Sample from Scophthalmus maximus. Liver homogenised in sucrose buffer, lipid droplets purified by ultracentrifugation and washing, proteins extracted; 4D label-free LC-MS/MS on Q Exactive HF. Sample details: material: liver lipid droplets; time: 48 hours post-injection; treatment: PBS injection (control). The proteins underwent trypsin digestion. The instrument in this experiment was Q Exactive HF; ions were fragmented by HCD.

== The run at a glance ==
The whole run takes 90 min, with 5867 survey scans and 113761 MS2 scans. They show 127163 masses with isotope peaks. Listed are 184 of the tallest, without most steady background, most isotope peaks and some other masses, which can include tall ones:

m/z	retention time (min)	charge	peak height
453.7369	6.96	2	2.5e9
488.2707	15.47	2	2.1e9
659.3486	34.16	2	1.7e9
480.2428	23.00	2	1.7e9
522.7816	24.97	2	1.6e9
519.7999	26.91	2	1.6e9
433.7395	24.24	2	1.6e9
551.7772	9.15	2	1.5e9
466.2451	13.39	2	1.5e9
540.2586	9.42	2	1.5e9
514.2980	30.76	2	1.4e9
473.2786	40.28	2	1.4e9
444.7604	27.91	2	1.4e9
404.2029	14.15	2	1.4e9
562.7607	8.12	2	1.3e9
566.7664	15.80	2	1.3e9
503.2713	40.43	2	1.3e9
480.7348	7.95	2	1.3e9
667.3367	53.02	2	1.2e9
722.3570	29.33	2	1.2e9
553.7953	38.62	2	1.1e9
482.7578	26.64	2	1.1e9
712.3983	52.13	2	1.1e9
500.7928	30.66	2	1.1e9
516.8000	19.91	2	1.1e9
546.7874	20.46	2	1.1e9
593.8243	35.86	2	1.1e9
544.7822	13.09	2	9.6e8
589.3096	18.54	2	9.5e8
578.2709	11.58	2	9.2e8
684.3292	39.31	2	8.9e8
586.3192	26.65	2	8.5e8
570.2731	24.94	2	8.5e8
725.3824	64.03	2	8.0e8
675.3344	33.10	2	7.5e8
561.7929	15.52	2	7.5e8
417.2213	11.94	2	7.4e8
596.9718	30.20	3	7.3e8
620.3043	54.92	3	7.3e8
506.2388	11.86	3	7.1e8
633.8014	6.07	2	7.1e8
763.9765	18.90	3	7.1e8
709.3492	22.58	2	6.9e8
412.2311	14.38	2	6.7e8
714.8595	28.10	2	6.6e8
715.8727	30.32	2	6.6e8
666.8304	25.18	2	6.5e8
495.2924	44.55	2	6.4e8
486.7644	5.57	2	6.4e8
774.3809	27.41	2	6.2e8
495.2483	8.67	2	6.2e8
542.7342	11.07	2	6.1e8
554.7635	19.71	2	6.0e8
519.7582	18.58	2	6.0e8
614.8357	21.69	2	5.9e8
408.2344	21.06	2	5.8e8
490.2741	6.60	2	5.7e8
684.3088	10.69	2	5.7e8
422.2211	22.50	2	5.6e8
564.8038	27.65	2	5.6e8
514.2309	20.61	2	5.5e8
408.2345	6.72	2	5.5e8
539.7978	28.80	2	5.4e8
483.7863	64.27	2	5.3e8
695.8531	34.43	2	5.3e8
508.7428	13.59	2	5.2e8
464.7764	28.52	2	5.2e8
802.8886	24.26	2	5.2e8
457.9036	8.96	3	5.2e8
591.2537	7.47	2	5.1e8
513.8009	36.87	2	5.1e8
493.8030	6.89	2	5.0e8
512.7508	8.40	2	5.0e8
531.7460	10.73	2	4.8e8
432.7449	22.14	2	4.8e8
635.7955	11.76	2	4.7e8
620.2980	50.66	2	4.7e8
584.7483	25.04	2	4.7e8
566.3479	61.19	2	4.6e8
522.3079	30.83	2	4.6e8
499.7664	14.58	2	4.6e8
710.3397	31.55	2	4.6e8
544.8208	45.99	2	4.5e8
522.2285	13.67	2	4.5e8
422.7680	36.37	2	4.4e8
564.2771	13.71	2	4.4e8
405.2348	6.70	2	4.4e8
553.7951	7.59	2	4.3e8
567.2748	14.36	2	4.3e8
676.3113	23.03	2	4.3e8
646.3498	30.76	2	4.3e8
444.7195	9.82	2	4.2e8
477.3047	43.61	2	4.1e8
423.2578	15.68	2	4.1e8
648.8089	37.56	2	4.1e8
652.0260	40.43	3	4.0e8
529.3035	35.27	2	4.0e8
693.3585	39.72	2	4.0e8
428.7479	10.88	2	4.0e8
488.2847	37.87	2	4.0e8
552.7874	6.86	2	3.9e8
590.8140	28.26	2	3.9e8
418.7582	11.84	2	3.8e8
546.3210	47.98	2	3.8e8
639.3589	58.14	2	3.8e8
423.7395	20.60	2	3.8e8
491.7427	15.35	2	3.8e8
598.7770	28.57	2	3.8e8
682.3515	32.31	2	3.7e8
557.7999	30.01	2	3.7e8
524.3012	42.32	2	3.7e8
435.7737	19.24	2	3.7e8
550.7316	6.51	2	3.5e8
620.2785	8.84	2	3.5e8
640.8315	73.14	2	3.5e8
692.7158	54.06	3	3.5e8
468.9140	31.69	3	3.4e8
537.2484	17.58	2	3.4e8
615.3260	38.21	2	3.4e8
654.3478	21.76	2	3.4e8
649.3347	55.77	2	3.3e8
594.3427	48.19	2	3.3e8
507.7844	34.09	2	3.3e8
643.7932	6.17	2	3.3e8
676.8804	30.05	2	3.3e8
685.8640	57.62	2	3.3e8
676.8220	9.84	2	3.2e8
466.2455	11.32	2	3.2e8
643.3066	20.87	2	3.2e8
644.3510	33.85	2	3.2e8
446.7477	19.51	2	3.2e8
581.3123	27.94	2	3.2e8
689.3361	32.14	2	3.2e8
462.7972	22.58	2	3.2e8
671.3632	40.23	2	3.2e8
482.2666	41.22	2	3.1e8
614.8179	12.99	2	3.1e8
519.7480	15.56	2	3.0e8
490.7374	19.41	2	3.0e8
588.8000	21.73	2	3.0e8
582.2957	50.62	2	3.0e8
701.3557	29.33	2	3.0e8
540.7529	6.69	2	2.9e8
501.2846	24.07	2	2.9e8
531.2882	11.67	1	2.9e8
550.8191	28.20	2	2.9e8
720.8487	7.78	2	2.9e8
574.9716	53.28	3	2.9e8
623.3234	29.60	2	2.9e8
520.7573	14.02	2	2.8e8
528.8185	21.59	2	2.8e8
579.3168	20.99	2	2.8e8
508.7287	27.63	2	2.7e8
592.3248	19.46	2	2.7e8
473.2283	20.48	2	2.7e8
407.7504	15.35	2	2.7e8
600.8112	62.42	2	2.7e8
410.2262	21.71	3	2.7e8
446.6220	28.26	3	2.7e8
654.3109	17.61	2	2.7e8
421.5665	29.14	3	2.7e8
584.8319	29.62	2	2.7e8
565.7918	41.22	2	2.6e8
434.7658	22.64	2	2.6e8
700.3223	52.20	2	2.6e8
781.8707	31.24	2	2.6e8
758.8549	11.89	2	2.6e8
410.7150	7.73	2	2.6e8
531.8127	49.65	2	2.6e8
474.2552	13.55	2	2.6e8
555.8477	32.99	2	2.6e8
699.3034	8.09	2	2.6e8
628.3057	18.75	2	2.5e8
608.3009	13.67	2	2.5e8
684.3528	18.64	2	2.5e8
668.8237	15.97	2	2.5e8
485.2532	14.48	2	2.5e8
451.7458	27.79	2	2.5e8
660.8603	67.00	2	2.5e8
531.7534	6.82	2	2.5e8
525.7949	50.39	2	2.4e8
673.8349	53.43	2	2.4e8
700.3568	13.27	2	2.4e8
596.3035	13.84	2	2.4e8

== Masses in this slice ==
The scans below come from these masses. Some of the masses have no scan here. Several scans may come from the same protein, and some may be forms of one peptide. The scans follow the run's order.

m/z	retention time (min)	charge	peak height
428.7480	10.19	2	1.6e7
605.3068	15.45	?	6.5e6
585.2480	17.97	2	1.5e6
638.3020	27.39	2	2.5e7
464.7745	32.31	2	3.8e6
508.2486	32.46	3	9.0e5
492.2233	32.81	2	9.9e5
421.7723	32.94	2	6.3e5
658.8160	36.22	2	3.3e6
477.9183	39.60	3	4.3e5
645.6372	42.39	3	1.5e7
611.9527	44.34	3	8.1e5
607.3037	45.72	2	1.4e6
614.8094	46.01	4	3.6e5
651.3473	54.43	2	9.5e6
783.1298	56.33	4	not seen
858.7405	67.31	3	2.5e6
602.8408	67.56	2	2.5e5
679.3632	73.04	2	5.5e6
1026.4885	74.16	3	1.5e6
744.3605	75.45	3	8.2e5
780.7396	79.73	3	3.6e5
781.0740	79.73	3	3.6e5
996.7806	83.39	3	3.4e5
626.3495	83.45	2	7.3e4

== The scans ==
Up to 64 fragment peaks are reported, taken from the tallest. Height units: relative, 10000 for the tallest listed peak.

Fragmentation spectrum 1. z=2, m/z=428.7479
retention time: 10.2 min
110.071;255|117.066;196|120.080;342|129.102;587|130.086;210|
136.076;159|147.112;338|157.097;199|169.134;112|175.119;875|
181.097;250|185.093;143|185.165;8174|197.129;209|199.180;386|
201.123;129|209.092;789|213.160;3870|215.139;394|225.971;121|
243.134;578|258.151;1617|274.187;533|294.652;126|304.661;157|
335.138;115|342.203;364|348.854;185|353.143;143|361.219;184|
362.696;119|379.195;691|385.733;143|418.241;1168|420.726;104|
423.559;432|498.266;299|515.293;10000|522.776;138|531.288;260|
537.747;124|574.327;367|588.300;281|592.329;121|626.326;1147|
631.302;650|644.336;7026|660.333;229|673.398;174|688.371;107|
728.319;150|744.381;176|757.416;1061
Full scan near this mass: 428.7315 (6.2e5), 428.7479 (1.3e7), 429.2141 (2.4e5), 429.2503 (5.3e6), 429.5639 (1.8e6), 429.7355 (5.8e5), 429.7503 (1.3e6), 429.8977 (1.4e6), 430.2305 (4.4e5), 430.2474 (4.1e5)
Best hit: VIEPGSVR (50%); or VLEPGSVR (50%)
I/L variants: identical fragment masses.
From: DnaJ homolog subfamily A member 2 (DNAJA2, A0A2U9BDJ7)
What each peak is for the first candidate: [(175.119, "y(1)"), (185.165, "a(2)"), (213.160, "b(2)"), (215.139, "int. IE-28"), (243.134, "int. IE"), (258.151, "y(5)^2"), (274.187, "y(2)"), (342.203, "b(3)"), (361.219, "y(3)"), (418.241, "y(4)"), (498.266, "y(5)-17"), (515.293, "y(5)"), (626.326, "y(6)-18"), (644.336, "y(6)"), (757.416, "y(7)")]

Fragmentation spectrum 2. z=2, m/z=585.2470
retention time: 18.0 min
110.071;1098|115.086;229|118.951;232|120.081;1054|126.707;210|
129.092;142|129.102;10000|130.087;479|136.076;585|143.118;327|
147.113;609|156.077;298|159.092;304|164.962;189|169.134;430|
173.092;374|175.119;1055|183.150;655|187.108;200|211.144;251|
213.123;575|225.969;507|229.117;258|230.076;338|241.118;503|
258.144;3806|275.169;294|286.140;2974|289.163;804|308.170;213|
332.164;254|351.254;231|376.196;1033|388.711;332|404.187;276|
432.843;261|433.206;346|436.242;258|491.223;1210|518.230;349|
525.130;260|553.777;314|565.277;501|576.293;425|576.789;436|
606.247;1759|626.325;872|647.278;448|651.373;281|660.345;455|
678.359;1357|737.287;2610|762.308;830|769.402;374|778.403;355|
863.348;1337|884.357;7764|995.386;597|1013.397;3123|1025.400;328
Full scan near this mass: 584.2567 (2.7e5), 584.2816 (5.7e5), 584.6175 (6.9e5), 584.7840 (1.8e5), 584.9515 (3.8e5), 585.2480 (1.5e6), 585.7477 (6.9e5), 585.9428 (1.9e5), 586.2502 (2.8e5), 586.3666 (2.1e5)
Best hit: (cam)-VEFMDDSNR (85%)
From: Small ribosomal subunit protein eS28 (rps28, A0A2U9BJR2)
What each peak is: [(120.081, "immonium F"), (129.102, "a(1)"), (175.119, "y(1)"), (258.144, "a(2)"), (286.140, "b(2)"), (289.163, "y(2)"), (376.196, "y(3)"), (433.206, "b(3)"), (491.223, "y(4)"), (606.247, "y(5)"), (737.287, "y(6)"), (884.357, "y(7)"), (995.386, "b(8)"), (1013.397, "y(8)")]

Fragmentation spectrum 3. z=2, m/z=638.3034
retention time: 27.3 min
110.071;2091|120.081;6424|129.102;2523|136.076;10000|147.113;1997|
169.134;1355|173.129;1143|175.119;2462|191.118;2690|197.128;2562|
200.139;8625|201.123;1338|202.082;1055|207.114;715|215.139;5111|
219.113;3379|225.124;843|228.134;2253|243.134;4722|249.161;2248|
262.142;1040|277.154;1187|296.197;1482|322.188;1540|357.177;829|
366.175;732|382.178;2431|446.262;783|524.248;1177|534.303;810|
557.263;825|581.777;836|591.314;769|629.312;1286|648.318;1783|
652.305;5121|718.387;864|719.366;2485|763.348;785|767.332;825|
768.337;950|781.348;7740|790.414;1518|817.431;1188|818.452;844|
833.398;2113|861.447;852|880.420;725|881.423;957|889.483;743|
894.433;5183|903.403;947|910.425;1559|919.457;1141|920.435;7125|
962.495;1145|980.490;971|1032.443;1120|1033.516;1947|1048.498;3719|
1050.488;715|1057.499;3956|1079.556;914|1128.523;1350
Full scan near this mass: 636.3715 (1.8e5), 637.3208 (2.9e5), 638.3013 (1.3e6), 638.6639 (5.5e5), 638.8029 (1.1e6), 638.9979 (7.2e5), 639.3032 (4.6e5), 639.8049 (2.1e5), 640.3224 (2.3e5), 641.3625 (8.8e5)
Best hit: FAYLEGQEYR (99%)
From: Non-lysosomal glucosylceramidase (gba2, A0A8D3C3S7)
What each peak is: [(120.081, "immonium F"), (136.076, "immonium Y"), (175.119, "y(1)"), (191.118, "a(2)"), (219.113, "b(2)"), (382.178, "b(3)"), (652.305, "y(5)"), (781.348, "y(6)"), (894.433, "y(7)"), (1057.499, "y(8)"), (1128.523, "y(9)")]

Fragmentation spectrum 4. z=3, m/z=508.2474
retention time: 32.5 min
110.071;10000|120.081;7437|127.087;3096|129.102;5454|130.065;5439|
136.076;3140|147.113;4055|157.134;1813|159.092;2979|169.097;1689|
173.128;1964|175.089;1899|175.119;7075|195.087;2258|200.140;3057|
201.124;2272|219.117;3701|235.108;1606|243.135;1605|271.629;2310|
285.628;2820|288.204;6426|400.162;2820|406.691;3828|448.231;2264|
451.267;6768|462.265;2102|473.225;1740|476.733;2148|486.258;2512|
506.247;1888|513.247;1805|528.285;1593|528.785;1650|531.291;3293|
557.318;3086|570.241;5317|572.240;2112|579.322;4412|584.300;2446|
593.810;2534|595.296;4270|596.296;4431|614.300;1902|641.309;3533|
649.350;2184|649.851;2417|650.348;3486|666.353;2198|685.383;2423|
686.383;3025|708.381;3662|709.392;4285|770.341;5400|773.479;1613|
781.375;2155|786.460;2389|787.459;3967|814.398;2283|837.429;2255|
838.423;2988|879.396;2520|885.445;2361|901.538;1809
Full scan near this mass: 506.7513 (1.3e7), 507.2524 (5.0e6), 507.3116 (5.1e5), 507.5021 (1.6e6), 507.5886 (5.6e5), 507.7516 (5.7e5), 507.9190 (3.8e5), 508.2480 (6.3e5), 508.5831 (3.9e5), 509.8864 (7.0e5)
Best hit: DFHLTQDSQYLR (99%)
From: Non-lysosomal glucosylceramidase (gba2, A0A8D3C3S7)
What each peak is: [(110.071, "immonium H"), (120.081, "immonium F"), (136.076, "immonium Y"), (175.119, "y(1)"), (235.108, "a(2)"), (288.204, "y(2)"), (400.162, "b(3)"), (451.267, "y(3)"), (513.247, "b(4)"), (579.322, "y(4)"), (614.300, "b(5)"), (666.353, "y(5)"), (781.375, "y(6)")]

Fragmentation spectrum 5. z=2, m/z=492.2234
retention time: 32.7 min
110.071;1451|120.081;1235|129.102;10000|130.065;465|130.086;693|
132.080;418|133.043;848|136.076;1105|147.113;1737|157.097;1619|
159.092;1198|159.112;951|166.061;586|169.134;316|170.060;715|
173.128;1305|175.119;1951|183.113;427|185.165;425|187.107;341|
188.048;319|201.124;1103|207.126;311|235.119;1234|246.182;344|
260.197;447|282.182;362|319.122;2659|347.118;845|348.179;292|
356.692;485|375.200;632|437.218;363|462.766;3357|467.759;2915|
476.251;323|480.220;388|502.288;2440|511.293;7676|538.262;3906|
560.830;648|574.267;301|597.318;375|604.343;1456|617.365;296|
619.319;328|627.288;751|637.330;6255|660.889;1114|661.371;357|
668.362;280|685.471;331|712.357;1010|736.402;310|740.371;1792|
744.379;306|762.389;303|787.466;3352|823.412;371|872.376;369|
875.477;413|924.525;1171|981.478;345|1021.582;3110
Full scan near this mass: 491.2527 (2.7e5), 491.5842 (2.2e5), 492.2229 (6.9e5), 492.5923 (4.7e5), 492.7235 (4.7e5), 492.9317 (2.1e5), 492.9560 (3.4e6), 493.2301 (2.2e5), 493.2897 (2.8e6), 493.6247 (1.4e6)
Best hit: C(cam)WVTFDR (85%)
From: Putative serrate RNA effector molecule-like (SMAX5B_004499, A0A2U9B0B7)
What each peak is: [(120.081, "immonium F"), (133.043, "a(1)"), (159.092, "immonium W"), (175.119, "y(1)"), (319.122, "a(2)"), (347.118, "b(2)"), (437.218, "y(3)"), (538.262, "y(4)"), (619.319, "y(5)-18"), (637.330, "y(5)"), (823.412, "y(6)")]
Likely also present: GVISVPHGIQQTLK, charge 3, m/z 492.96; its peaks: y(1) 147.113, b(2) 157.097, y(2) 260.197, y(5) 617.365, y(7) 787.466, y(8) 924.525, y(9) 1021.582

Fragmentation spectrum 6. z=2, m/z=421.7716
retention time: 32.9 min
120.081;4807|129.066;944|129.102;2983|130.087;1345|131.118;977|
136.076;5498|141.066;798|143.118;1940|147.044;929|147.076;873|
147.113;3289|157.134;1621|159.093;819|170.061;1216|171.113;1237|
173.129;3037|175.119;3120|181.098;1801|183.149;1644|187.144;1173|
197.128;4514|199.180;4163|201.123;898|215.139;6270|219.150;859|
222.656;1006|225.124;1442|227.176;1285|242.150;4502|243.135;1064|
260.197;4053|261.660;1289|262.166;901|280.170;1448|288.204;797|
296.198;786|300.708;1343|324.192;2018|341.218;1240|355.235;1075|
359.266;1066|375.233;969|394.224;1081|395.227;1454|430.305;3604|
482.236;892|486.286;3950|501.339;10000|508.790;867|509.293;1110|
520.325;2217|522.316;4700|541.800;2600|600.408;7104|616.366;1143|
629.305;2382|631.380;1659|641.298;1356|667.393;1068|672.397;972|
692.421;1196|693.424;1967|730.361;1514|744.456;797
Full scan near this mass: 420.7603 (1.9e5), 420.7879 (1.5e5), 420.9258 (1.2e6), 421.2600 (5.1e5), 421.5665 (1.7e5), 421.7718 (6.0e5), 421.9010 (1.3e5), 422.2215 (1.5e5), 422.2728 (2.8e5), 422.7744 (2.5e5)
Best hit: LLDAAVIK (99%)
From: Putative serrate RNA effector molecule-like (SMAX5B_004499, A0A2U9B0B7)
What each peak is: [(129.102, "y(1)-18"), (130.087, "y(1)-17"), (147.113, "y(1)"), (199.180, "a(2)"), (227.176, "b(2)"), (242.150, "int. AAV"), (260.197, "y(2)"), (324.192, "b(3)-18"), (355.235, "int. AAVI"), (359.266, "y(3)"), (395.227, "b(4)-18"), (430.305, "y(4)"), (501.339, "y(5)"), (616.366, "y(6)")]

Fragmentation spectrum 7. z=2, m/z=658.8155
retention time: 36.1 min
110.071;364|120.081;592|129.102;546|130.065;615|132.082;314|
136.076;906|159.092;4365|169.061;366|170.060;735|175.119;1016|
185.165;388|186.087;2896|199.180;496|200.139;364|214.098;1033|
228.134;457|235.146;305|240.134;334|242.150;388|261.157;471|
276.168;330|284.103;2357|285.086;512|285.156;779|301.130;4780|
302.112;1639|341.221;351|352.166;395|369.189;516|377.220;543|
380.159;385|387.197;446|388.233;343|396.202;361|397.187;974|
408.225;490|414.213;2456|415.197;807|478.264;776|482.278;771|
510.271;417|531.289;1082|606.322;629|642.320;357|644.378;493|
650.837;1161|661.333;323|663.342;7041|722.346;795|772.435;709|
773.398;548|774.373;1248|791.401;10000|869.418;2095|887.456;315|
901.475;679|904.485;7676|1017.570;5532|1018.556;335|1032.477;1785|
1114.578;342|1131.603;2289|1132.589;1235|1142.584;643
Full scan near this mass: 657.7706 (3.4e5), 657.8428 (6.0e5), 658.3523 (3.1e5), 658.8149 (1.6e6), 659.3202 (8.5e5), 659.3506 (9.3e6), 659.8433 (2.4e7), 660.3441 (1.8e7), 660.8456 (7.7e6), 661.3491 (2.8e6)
Best hit: ANVYFNEAFGGK (85%)
From: Tubulin beta chain (F2P81_012285, A0A6A4SMX4)
What each peak is: [(120.081, "immonium F"), (129.102, "y(1)-18"), (136.076, "immonium Y"), (169.061, "b(2)-17"), (186.087, "b(2)"), (261.157, "y(3)"), (285.156, "b(3)"), (408.225, "y(4)"), (722.346, "y(7)"), (869.418, "y(8)"), (1032.477, "y(9)")]

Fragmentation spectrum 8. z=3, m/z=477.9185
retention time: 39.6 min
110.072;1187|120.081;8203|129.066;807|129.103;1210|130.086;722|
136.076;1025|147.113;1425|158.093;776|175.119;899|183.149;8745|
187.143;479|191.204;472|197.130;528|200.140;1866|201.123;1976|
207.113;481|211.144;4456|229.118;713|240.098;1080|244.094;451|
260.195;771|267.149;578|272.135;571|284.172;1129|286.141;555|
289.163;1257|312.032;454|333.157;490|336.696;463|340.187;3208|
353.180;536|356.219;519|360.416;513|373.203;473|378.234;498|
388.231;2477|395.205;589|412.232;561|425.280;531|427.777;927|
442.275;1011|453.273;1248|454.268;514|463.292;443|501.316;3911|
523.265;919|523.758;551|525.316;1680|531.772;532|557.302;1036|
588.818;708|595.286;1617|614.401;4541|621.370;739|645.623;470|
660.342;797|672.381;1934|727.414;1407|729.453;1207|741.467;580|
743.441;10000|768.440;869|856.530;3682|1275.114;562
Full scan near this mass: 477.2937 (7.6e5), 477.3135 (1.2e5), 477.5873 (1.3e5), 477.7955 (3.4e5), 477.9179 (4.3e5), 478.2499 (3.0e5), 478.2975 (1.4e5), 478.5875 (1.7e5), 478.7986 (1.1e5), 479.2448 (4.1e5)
Best hit: QQLQDFFLQHK (99%)
From: Putative serrate RNA effector molecule-like (SMAX5B_004499, A0A2U9B0B7)
What each peak is: [(110.072, "immonium H"), (120.081, "immonium F"), (129.103, "y(1)-18"), (130.086, "y(1)-17"), (147.113, "y(1)"), (240.098, "b(2)-17"), (267.149, "y(2)-17"), (284.172, "y(2)"), (336.696, "y(5)^2"), (353.180, "b(3)-17"), (395.205, "y(3)-17"), (412.232, "y(3)"), (525.316, "y(4)"), (531.772, "y(8)^2"), (595.286, "b(5)-18"), (672.381, "y(5)")]

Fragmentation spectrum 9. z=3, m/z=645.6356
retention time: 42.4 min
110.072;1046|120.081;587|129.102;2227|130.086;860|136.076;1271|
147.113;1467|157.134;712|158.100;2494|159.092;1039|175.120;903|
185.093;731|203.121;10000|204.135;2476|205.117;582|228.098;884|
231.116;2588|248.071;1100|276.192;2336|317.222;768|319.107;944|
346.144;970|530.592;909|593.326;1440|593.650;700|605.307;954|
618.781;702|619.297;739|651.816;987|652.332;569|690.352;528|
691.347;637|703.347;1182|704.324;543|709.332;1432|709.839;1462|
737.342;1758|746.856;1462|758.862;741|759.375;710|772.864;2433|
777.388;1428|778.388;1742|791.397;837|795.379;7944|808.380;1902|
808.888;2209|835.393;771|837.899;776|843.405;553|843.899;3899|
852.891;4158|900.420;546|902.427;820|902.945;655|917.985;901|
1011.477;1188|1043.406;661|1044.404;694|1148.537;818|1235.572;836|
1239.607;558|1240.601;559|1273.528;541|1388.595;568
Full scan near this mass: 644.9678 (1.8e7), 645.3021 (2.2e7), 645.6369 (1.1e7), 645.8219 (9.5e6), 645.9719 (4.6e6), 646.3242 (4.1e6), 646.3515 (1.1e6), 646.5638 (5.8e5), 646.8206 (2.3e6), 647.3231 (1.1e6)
Best hit: MVDPSGISHGYWGC(cam)AIGK (99%)
From: Proteasome subunit alpha type (PSMA3, A0A8D3CRB1)
What each peak is: [(110.072, "immonium H"), (129.102, "y(1)-18"), (130.086, "y(1)-17"), (136.076, "immonium Y"), (147.113, "y(1)"), (159.092, "immonium W"), (185.093, "int. PS"), (203.121, "a(2)"), (204.135, "y(2)"), (231.116, "b(2)"), (317.222, "y(3)"), (346.144, "b(3)"), (530.592, "y(15)^3"), (605.307, "y(6)"), (703.347, "y(13)^2"), (746.856, "y(14)^2"), (791.397, "y(7)"), (795.379, "y(15)^2"), (843.899, "y(16)-18^2"), (852.891, "y(16)^2"), (902.427, "y(17)^2"), (1011.477, "y(9)"), (1148.537, "y(10)"), (1235.572, "y(11)")]

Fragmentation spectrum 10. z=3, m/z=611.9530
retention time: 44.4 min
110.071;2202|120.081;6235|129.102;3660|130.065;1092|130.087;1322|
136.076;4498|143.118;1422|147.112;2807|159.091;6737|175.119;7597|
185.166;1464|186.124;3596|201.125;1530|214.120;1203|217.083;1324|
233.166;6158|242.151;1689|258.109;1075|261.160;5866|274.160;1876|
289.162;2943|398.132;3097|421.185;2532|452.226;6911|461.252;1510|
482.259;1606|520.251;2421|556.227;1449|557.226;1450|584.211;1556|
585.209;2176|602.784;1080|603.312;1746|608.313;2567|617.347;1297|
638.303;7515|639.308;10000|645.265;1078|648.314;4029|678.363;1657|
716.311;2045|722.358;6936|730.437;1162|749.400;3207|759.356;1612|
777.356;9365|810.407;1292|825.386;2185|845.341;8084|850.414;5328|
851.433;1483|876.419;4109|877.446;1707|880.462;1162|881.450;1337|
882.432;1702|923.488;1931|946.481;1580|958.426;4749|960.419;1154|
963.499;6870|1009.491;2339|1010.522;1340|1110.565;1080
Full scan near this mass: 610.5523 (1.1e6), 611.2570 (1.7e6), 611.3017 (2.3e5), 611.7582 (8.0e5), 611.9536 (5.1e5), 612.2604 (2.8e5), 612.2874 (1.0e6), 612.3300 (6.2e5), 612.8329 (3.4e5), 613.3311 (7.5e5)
Best hit: GHYTEGAELVEQVMDR (99%)
From: Tubulin beta chain (F2P81_012285, A0A6A4SMX4)
What each peak is: [(110.071, "immonium H"), (136.076, "immonium Y"), (175.119, "y(1)"), (258.109, "int. EGA"), (421.185, "y(3)"), (520.251, "y(4)"), (645.265, "b(6)"), (648.314, "y(5)"), (716.311, "b(7)"), (759.356, "y(6)-18"), (777.356, "y(6)"), (845.341, "b(8)"), (876.419, "y(7)"), (958.426, "b(9)")]
Likely also present: LFLQNFSAGAR, charge 2, m/z 612.33; its peaks: b(2) 261.160, y(6) 608.313, y(7) 722.358, y(8) 850.414, y(9) 963.499, y(10) 1110.565

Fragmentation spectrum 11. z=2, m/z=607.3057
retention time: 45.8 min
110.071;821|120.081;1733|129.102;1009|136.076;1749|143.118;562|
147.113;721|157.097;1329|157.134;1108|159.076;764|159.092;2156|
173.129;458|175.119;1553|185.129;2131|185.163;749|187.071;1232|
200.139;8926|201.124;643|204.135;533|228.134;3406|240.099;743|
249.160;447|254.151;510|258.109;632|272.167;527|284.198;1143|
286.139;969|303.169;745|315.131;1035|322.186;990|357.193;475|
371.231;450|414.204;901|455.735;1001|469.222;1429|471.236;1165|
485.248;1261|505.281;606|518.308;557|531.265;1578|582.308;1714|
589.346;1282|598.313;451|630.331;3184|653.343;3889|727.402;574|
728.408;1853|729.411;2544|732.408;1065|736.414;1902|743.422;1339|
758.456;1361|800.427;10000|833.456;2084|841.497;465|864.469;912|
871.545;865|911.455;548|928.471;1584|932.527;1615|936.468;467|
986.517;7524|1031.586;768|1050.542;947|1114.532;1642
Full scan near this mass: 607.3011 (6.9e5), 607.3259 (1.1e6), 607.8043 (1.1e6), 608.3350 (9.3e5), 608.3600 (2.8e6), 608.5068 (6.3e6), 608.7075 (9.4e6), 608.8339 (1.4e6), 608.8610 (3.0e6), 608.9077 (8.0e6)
Best hit: VGEQFALM(ox)FR (99%)
From: Tubulin beta chain (F2P81_012285, A0A6A4SMX4)
What each peak is: [(120.081, "immonium F"), (129.102, "a(2)"), (157.097, "b(2)"), (175.119, "y(1)"), (286.139, "b(3)"), (315.131, "int. GEQ"), (322.186, "y(2)"), (469.222, "y(3)"), (518.308, "y(4)-64"), (582.308, "y(4)"), (589.346, "y(5)-64"), (653.343, "y(5)"), (736.414, "y(6)-64"), (864.469, "y(7)-64"), (928.471, "y(7)"), (1050.542, "y(9)-64"), (1114.532, "y(9)")]

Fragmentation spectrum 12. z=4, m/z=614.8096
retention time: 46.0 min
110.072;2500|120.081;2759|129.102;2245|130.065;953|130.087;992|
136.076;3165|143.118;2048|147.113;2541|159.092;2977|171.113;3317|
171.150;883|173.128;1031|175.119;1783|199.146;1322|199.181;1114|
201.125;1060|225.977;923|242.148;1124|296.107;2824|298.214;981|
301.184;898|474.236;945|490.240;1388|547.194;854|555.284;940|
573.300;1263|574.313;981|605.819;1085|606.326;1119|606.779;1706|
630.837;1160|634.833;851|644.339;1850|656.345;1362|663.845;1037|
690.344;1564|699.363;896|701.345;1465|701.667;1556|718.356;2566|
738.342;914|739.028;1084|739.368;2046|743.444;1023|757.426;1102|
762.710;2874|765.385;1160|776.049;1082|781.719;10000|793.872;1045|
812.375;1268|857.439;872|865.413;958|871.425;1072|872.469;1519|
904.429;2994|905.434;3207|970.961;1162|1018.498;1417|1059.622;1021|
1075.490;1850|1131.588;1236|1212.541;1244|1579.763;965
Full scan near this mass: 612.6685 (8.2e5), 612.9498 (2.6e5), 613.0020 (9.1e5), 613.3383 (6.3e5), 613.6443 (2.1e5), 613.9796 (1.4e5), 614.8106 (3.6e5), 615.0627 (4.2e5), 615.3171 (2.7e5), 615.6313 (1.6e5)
Best hit: IGALFRPDNFIHGNSGAGNNWAK (90%)
From: Tubulin beta chain (F2P81_012285, A0A6A4SMX4)
What each peak is: [(110.072, "immonium H"), (120.081, "immonium F"), (129.102, "y(1)-18"), (130.087, "y(1)-17"), (143.118, "a(2)"), (147.113, "y(1)"), (159.092, "immonium W"), (171.113, "b(2)"), (201.125, "y(2)-17"), (242.148, "b(3)"), (606.779, "y(12)^2"), (701.345, "y(19)^3"), (739.028, "y(20)^3"), (739.368, "y(20)^3 iso1"), (762.710, "y(21)^3"), (781.719, "y(22)^3"), (793.872, "y(15)^2"), (904.429, "y(9)"), (905.434, "y(9) iso1"), (1018.498, "b(20)-17^2"), (1075.490, "y(11)"), (1131.588, "b(10)"), (1212.541, "y(12)")]

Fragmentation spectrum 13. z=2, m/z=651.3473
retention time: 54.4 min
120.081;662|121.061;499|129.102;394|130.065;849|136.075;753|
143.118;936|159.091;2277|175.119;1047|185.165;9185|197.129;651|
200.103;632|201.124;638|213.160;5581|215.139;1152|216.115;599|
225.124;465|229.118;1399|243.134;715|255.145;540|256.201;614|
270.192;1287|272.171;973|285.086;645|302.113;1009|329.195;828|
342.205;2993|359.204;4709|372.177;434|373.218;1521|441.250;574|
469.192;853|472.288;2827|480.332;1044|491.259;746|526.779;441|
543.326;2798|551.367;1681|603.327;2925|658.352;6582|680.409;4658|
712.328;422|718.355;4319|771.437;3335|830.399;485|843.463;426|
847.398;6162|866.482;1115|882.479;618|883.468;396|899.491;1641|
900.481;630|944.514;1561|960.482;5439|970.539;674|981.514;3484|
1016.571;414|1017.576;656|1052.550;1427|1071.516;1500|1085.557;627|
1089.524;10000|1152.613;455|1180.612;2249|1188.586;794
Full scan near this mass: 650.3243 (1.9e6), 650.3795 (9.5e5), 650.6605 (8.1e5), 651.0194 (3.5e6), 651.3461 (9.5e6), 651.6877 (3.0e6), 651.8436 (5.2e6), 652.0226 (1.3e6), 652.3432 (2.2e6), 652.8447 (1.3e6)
Best hit: LVELEDMLPSR (90%)
From: DnaJ homolog subfamily A member 2 (DNAJA2, A0A2U9BDJ7)
What each peak is: [(175.119, "y(1)"), (185.165, "a(2)"), (201.124, "int. VE-28"), (213.160, "b(2)"), (215.139, "int. EL-28"), (225.124, "int. EL-18"), (229.118, "int. VE"), (243.134, "int. EL"), (342.205, "b(3)"), (359.204, "y(3)"), (372.177, "int. ELE"), (472.288, "y(4)"), (603.327, "y(5)"), (718.355, "y(6)"), (830.399, "b(7)"), (847.398, "y(7)"), (960.482, "y(8)"), (1071.516, "y(9)-18"), (1089.524, "y(9)"), (1188.586, "y(10)")]
Likely also present: RIPLAEWDAQIDAVTPR, charge 3, m/z 651.02; its peaks: b(2) 270.192, y(2) 272.171, y(3) 373.218, b(4) 480.332, y(5) 543.326, b(5) 551.367, y(6) 658.352, b(6) 680.409, y(7) 771.437, y(8) 899.491, b(8) 981.514, b(9) 1052.550, y(10) 1085.557, b(10) 1180.612

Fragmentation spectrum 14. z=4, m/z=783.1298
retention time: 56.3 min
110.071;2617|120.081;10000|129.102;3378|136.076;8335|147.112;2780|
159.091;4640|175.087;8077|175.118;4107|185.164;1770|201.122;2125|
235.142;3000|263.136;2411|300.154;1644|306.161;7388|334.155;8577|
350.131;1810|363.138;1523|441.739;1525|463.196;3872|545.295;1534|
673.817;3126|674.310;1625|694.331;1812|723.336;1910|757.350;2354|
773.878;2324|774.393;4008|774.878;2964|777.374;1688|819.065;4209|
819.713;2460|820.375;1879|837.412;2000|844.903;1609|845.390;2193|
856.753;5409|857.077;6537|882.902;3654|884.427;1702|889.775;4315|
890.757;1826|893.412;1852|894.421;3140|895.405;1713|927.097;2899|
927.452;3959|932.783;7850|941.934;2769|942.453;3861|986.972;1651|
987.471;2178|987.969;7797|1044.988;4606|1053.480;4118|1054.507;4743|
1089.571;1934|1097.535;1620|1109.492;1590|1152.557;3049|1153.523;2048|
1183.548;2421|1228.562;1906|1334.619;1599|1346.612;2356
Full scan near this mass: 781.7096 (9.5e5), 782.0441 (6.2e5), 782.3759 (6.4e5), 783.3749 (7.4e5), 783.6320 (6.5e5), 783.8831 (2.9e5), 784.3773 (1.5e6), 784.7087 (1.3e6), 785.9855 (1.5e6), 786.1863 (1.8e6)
Best hit: FWEVISEEHGINATGIYEGDSHLQLER (90%)
From: Tubulin beta chain (F2P81_012285, A0A6A4SMX4)
What each peak is: [(110.071, "immonium H"), (120.081, "immonium F"), (136.076, "immonium Y"), (159.091, "immonium W"), (175.118, "y(1)"), (201.122, "int. IS"), (306.161, "a(2)"), (334.155, "b(2)"), (350.131, "int. YEG"), (441.739, "y(7)^2"), (463.196, "b(3)"), (545.295, "y(4)"), (673.817, "y(11)^2"), (819.065, "y(22)^3"), (844.903, "y(15)^2"), (856.753, "y(23)^3"), (889.775, "y(24)^3"), (893.412, "y(16)-17^2"), (932.783, "y(25)^3"), (986.972, "y(18)^2"), (987.471, "y(18)^2 iso1"), (1054.507, "y(9)"), (1183.548, "y(10)"), (1346.612, "y(11)")]

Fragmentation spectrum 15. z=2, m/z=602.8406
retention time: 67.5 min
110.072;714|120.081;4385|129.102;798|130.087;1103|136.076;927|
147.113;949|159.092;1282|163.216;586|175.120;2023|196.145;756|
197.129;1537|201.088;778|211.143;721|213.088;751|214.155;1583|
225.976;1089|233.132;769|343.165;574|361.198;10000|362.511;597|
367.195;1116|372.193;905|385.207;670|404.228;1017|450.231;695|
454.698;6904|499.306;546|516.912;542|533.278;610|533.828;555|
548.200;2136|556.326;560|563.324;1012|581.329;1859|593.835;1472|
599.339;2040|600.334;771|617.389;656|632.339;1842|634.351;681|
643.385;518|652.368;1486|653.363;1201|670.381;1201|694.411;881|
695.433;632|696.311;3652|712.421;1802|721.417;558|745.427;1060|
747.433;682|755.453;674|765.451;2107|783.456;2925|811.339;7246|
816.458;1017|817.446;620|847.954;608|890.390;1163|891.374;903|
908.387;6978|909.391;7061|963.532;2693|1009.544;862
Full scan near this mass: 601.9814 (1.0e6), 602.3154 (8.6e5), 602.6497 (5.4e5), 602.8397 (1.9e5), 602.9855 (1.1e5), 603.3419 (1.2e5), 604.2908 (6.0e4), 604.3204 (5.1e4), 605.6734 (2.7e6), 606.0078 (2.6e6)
Best hit: QLFALVEWAK (98%)
From: Retinoic acid receptor RXR (rxrbb, A0A8D3C4N4)
What each peak is: [(120.081, "immonium F"), (129.102, "y(1)-18"), (130.087, "y(1)-17"), (147.113, "y(1)"), (159.092, "immonium W"), (214.155, "a(2)"), (372.193, "b(3)-17"), (404.228, "y(3)"), (533.278, "y(4)"), (593.835, "p-18^2"), (632.339, "y(5)"), (745.427, "y(6)"), (816.458, "y(7)"), (963.532, "y(8)")]

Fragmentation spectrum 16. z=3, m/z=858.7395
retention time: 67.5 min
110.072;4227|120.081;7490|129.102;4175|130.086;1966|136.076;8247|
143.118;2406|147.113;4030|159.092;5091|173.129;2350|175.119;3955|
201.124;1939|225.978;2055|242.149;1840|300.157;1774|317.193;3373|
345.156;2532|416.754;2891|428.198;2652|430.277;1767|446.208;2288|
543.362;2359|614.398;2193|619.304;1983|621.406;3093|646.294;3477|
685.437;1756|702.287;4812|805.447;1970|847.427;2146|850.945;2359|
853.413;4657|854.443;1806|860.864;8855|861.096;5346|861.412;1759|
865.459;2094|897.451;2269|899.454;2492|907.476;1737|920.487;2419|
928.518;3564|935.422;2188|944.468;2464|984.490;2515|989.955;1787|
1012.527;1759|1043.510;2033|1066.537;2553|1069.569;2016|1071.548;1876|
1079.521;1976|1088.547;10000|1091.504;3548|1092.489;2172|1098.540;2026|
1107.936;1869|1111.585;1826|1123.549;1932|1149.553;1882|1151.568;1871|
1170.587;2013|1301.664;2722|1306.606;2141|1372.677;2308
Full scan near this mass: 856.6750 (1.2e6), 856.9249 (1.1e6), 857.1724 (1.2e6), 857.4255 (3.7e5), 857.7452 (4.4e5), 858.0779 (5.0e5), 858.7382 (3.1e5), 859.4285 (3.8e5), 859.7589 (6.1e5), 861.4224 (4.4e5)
Best hit: no confident match

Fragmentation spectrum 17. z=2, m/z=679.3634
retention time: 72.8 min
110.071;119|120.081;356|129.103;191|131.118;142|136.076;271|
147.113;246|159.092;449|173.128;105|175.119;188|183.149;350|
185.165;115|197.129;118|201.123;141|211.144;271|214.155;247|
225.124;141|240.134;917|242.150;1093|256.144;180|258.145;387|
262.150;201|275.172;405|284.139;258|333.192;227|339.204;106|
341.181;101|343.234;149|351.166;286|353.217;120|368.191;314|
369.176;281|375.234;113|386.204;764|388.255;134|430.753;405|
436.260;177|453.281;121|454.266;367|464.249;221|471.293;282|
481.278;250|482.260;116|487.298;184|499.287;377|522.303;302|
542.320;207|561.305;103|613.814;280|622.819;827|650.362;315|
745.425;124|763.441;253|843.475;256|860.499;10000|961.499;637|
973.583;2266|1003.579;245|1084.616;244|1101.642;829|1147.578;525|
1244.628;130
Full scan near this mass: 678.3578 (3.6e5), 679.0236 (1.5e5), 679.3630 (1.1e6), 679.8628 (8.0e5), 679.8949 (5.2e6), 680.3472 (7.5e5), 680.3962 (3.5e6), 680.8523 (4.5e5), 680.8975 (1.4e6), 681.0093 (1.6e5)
Best hit: LPWTDALEVWK (90%)
From: THUMP domain-containing protein (F2P81_012717, A0A6A4SQD5)
What each peak is: [(129.103, "y(1)-18"), (147.113, "y(1)"), (159.092, "immonium W"), (183.149, "a(2)"), (211.144, "b(2)"), (333.192, "y(2)"), (561.305, "y(4)"), (613.814, "y(10)-18^2"), (622.819, "y(10)^2"), (745.425, "y(6)"), (961.499, "y(8)"), (1147.578, "y(9)"), (1244.628, "y(10)")]
Likely also present: GSLQLPLQFLSR, charge 2, m/z 679.89; its peaks: y(1) 175.119, b(3) 258.145, y(2) 262.150, y(3) 375.234, b(4) 386.204, b(5) 499.287, y(4) 522.303, y(5) 650.362, y(6) 763.441, y(7) 860.499, y(8) 973.583, y(9) 1101.642

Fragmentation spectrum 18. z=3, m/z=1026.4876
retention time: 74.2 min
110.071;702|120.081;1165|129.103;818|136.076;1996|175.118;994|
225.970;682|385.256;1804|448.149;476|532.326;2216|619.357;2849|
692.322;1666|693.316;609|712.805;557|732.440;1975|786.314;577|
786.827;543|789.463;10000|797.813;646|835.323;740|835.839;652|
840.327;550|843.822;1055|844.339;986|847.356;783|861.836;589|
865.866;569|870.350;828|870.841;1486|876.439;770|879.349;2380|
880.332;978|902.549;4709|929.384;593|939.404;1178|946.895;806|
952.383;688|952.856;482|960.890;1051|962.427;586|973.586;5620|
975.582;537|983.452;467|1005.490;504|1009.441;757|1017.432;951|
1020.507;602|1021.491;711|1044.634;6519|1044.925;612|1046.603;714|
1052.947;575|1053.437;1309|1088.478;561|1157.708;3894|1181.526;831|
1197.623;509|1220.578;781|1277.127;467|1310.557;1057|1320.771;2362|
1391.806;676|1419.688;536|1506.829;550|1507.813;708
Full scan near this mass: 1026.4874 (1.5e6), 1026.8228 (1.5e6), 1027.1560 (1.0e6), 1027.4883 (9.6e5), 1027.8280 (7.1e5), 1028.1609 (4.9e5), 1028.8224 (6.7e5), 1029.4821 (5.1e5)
Best hit: no peptide assigned

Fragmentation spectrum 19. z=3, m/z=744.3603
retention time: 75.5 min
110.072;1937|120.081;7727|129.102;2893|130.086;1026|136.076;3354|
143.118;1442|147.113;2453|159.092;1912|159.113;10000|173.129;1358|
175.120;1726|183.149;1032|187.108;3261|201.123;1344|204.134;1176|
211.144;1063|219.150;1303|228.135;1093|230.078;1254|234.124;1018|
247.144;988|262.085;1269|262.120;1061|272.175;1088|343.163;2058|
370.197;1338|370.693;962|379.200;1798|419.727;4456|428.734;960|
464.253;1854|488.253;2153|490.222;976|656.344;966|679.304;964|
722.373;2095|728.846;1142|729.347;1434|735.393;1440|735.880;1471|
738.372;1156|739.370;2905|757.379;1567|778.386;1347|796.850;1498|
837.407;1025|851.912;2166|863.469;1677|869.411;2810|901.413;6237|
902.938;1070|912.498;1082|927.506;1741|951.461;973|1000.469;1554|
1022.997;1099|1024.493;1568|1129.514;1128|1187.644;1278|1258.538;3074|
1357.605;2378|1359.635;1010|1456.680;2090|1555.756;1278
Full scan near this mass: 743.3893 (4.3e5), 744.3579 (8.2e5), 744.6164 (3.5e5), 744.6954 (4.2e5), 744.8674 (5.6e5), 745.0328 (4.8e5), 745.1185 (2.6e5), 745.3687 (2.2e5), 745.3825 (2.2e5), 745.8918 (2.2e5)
Best hit: SVDNLFVVVEEYDHYQFK (99%)
From: THUMP domain-containing protein (F2P81_012717, A0A6A4SQD5)
What each peak is: [(110.072, "immonium H"), (120.081, "immonium F"), (129.102, "y(1)-18"), (130.086, "y(1)-17"), (136.076, "immonium Y"), (147.113, "y(1)"), (159.113, "a(2)"), (187.108, "b(2)"), (219.150, "int. FV-28"), (228.135, "int. NL"), (230.078, "int. DN"), (247.144, "int. FV"), (343.163, "int. DNL"), (679.304, "y(10)^2"), (722.373, "y(5)"), (728.846, "y(11)^2"), (729.347, "y(11)^2 iso1"), (738.372, "p-18^3"), (757.379, "b(7)-18"), (778.386, "y(12)^2"), (837.407, "y(6)"), (851.912, "y(13)^2"), (1000.469, "y(7)"), (1022.997, "y(16)^2"), (1129.514, "y(8)"), (1258.538, "y(9)"), (1357.605, "y(10)"), (1456.680, "y(11)"), (1555.756, "y(12)")]

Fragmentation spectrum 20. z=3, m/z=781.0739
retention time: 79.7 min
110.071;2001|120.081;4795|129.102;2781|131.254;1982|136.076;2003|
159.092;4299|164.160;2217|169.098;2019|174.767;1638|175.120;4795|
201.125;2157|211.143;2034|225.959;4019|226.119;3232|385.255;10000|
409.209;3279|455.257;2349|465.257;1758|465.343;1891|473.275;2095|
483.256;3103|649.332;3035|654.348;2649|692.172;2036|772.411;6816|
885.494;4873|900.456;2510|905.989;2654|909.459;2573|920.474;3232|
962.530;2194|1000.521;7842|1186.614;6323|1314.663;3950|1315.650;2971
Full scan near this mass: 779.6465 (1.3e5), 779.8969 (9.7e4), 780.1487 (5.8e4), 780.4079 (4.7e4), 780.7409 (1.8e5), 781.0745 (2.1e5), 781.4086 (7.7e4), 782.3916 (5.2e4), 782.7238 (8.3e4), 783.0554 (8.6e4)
Best hit: GSVSGLPIDTVQWDLC(cam)NLPIR picked at isotope +1 (90%)
From: THUMP domain-containing protein (F2P81_012717, A0A6A4SQD5)
What each peak is: [(159.092, "immonium W"), (175.120, "y(1)"), (201.125, "int. TV"), (211.143, "int. LP"), (226.119, "b(3)-18"), (385.255, "y(3)"), (483.256, "b(6)-18"), (654.348, "int. PIDTVQ"), (772.411, "y(6)"), (885.494, "y(7)"), (909.459, "b(10)-18"), (920.474, "y(15)^2"), (1000.521, "y(8)"), (1186.614, "y(9)"), (1314.663, "y(10)")]

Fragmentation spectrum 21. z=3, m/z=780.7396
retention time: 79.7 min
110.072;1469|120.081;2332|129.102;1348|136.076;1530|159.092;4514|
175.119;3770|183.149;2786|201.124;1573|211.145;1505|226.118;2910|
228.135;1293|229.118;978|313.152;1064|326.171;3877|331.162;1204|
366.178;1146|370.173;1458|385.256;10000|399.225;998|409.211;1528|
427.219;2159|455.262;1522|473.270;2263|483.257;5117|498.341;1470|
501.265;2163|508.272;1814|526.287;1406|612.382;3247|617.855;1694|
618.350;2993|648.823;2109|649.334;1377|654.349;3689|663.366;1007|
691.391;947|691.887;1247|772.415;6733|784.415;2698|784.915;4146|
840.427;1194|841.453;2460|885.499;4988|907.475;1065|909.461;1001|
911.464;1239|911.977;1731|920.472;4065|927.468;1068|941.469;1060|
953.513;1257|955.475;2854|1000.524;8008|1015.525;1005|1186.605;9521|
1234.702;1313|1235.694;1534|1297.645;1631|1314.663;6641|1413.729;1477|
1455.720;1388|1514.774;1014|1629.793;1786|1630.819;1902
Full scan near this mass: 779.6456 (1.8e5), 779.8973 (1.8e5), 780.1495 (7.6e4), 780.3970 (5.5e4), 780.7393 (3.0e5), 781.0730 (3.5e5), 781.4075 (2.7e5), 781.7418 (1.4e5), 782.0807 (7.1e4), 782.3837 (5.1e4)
Best hit: GSVSGLPIDTVQWDLC(cam)NLPIR (99%)
From: THUMP domain-containing protein (F2P81_012717, A0A6A4SQD5)
What each peak is: [(159.092, "immonium W"), (175.119, "y(1)"), (183.149, "int. LP-28"), (201.124, "int. TV"), (211.145, "int. LP"), (226.118, "b(3)-18"), (228.135, "int. VQ"), (229.118, "int. ID"), (313.152, "b(4)-18"), (326.171, "int. PID"), (331.162, "b(4)"), (370.173, "b(5)-18"), (385.256, "y(3)"), (427.219, "int. PIDT"), (473.270, "a(6)"), (483.257, "b(6)-18"), (498.341, "y(4)"), (501.265, "b(6)"), (526.287, "int. PIDTV"), (612.382, "y(5)"), (648.823, "y(10)-18^2"), (654.349, "int. PIDTVQ"), (772.415, "y(6)"), (885.499, "y(7)"), (909.461, "b(10)-18"), (911.464, "y(15)-18^2"), (920.472, "y(15)^2"), (927.468, "b(10)"), (1000.524, "y(8)"), (1186.605, "y(9)"), (1297.645, "y(10)-17"), (1314.663, "y(10)"), (1413.729, "y(11)"), (1455.720, "b(14)"), (1514.774, "y(12)"), (1629.793, "y(13)")]

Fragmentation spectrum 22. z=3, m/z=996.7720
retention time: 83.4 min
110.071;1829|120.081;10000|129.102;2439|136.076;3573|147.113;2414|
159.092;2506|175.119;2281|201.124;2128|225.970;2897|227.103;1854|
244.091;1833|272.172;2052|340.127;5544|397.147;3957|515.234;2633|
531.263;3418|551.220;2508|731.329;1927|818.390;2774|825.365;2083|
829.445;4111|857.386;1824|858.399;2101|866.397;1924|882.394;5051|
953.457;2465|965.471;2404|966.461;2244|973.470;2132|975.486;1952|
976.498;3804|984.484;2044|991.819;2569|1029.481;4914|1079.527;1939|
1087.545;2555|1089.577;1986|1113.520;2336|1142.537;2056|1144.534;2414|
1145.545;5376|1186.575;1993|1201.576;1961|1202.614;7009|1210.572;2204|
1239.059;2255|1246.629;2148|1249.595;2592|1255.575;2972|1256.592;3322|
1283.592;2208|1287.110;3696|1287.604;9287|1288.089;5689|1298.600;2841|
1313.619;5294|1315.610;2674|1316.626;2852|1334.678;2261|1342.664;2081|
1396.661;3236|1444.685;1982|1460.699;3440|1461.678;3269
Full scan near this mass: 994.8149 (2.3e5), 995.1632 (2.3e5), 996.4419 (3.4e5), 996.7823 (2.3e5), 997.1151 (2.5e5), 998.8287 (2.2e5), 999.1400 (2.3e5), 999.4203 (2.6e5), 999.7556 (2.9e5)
Best hit: EGGGGGPGMDDIFSHIFGGGLFGFM(ox)GQGNR picked at isotope +1 (90%)
From: DnaJ homolog subfamily A member 2 (DNAJA2, A0A2U9BDJ7)
What each peak is: [(110.071, "immonium H"), (120.081, "immonium F"), (175.119, "y(1)"), (244.091, "b(3)"), (340.127, "b(5)-18"), (397.147, "b(6)-18"), (515.234, "y(9)^2"), (531.263, "y(5)"), (551.220, "b(8)-18"), (818.390, "y(8)-64"), (825.365, "y(7)"), (857.386, "b(18)-18^2"), (882.394, "y(8)"), (1142.537, "y(10)"), (1144.534, "y(21)^2"), (1256.592, "y(12)"), (1287.110, "y(24)^2"), (1287.604, "y(24)^2 iso1"), (1313.619, "y(13)"), (1315.610, "y(25)^2"), (1460.699, "y(14)")]

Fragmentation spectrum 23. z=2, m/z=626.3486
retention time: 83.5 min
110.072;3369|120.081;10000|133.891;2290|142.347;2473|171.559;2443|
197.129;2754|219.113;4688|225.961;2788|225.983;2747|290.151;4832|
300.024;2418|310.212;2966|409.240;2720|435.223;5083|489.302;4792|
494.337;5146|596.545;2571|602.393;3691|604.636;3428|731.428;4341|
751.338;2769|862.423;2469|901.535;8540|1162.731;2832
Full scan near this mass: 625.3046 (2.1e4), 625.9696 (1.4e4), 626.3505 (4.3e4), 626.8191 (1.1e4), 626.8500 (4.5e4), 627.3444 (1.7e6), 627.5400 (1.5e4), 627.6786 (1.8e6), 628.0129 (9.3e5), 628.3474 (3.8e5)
Best hit: no peptide assigned

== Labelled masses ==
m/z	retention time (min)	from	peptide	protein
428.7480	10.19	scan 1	VIEPGSVR (I or L uncertain)	DNAJA2
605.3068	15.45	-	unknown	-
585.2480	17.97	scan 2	(cam)-VEFMDDSNR	rps28
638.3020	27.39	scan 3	FAYLEGQEYR	gba2
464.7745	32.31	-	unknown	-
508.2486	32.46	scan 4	DFHLTQDSQYLR	gba2
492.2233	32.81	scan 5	C(cam)WVTFDR	Putative serrate RNA effector molecule-like (A0A2U9B0B7)
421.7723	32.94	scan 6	LLDAAVIK	Putative serrate RNA effector molecule-like (A0A2U9B0B7)
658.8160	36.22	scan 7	ANVYFNEAFGGK	Tubulin beta chain (A0A6A4SMX4)
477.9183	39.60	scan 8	QQLQDFFLQHK	Putative serrate RNA effector molecule-like (A0A2U9B0B7)
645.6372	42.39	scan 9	MVDPSGISHGYWGC(cam)AIGK	PSMA3
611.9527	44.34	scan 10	GHYTEGAELVEQVMDR	Tubulin beta chain (A0A6A4SMX4)
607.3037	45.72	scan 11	VGEQFALM(ox)FR	Tubulin beta chain (A0A6A4SMX4)
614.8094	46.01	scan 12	IGALFRPDNFIHGNSGAGNNWAK	Tubulin beta chain (A0A6A4SMX4)
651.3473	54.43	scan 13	LVELEDMLPSR	DNAJA2
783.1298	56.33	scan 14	FWEVISEEHGINATGIYEGDSHLQLER	Tubulin beta chain (A0A6A4SMX4)
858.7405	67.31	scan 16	unknown	-
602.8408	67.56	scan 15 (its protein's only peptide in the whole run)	QLFALVEWAK	rxrbb (rests on one peptide)
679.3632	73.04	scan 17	LPWTDALEVWK	THUMP domain-containing protein (A0A6A4SQD5)
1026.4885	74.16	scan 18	unknown	-
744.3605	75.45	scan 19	SVDNLFVVVEEYDHYQFK	THUMP domain-containing protein (A0A6A4SQD5)
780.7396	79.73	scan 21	GSVSGLPIDTVQWDLC(cam)NLPIR	THUMP domain-containing protein (A0A6A4SQD5)
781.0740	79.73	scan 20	GSVSGLPIDTVQWDLC(cam)NLPIR picked at isotope +1	THUMP domain-containing protein (A0A6A4SQD5)
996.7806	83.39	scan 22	EGGGGGPGMDDIFSHIFGGGLFGFM(ox)GQGNR picked at isotope +1	DNAJA2
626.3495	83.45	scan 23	unknown	-

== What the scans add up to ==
- Scans 1, 13 and 22: 3 peptides of DnaJ homolog subfamily A member 2 (DNAJA2, A0A2U9BDJ7). These scans cover residues 76-105, 304-311 and 349-359 of its 412 residues.
- Scans 3 and 4: 2 peptides of Non-lysosomal glucosylceramidase (gba2, A0A8D3C3S7). These scans cover residues 497-506 and 605-616 of its 887 residues.
- Scans 5, 6 and 8: 3 peptides of Putative serrate RNA effector molecule-like (SMAX5B_004499, A0A2U9B0B7). These scans cover residues 179-189, 246-253 and 511-517 of its 911 residues.
- Scans 7, 10, 11, 12 and 14: 5 peptides of Tubulin beta chain (F2P81_012285, A0A6A4SMX4). These scans cover residues 135-173, 196-234 and 496-505 of its 589 residues.
- Scans 17, 19, 20 and 21: 3 peptides of THUMP domain-containing protein (F2P81_012717, A0A6A4SQD5). These scans cover residues 139-156, 173-183 and 408-428 of its 548 residues.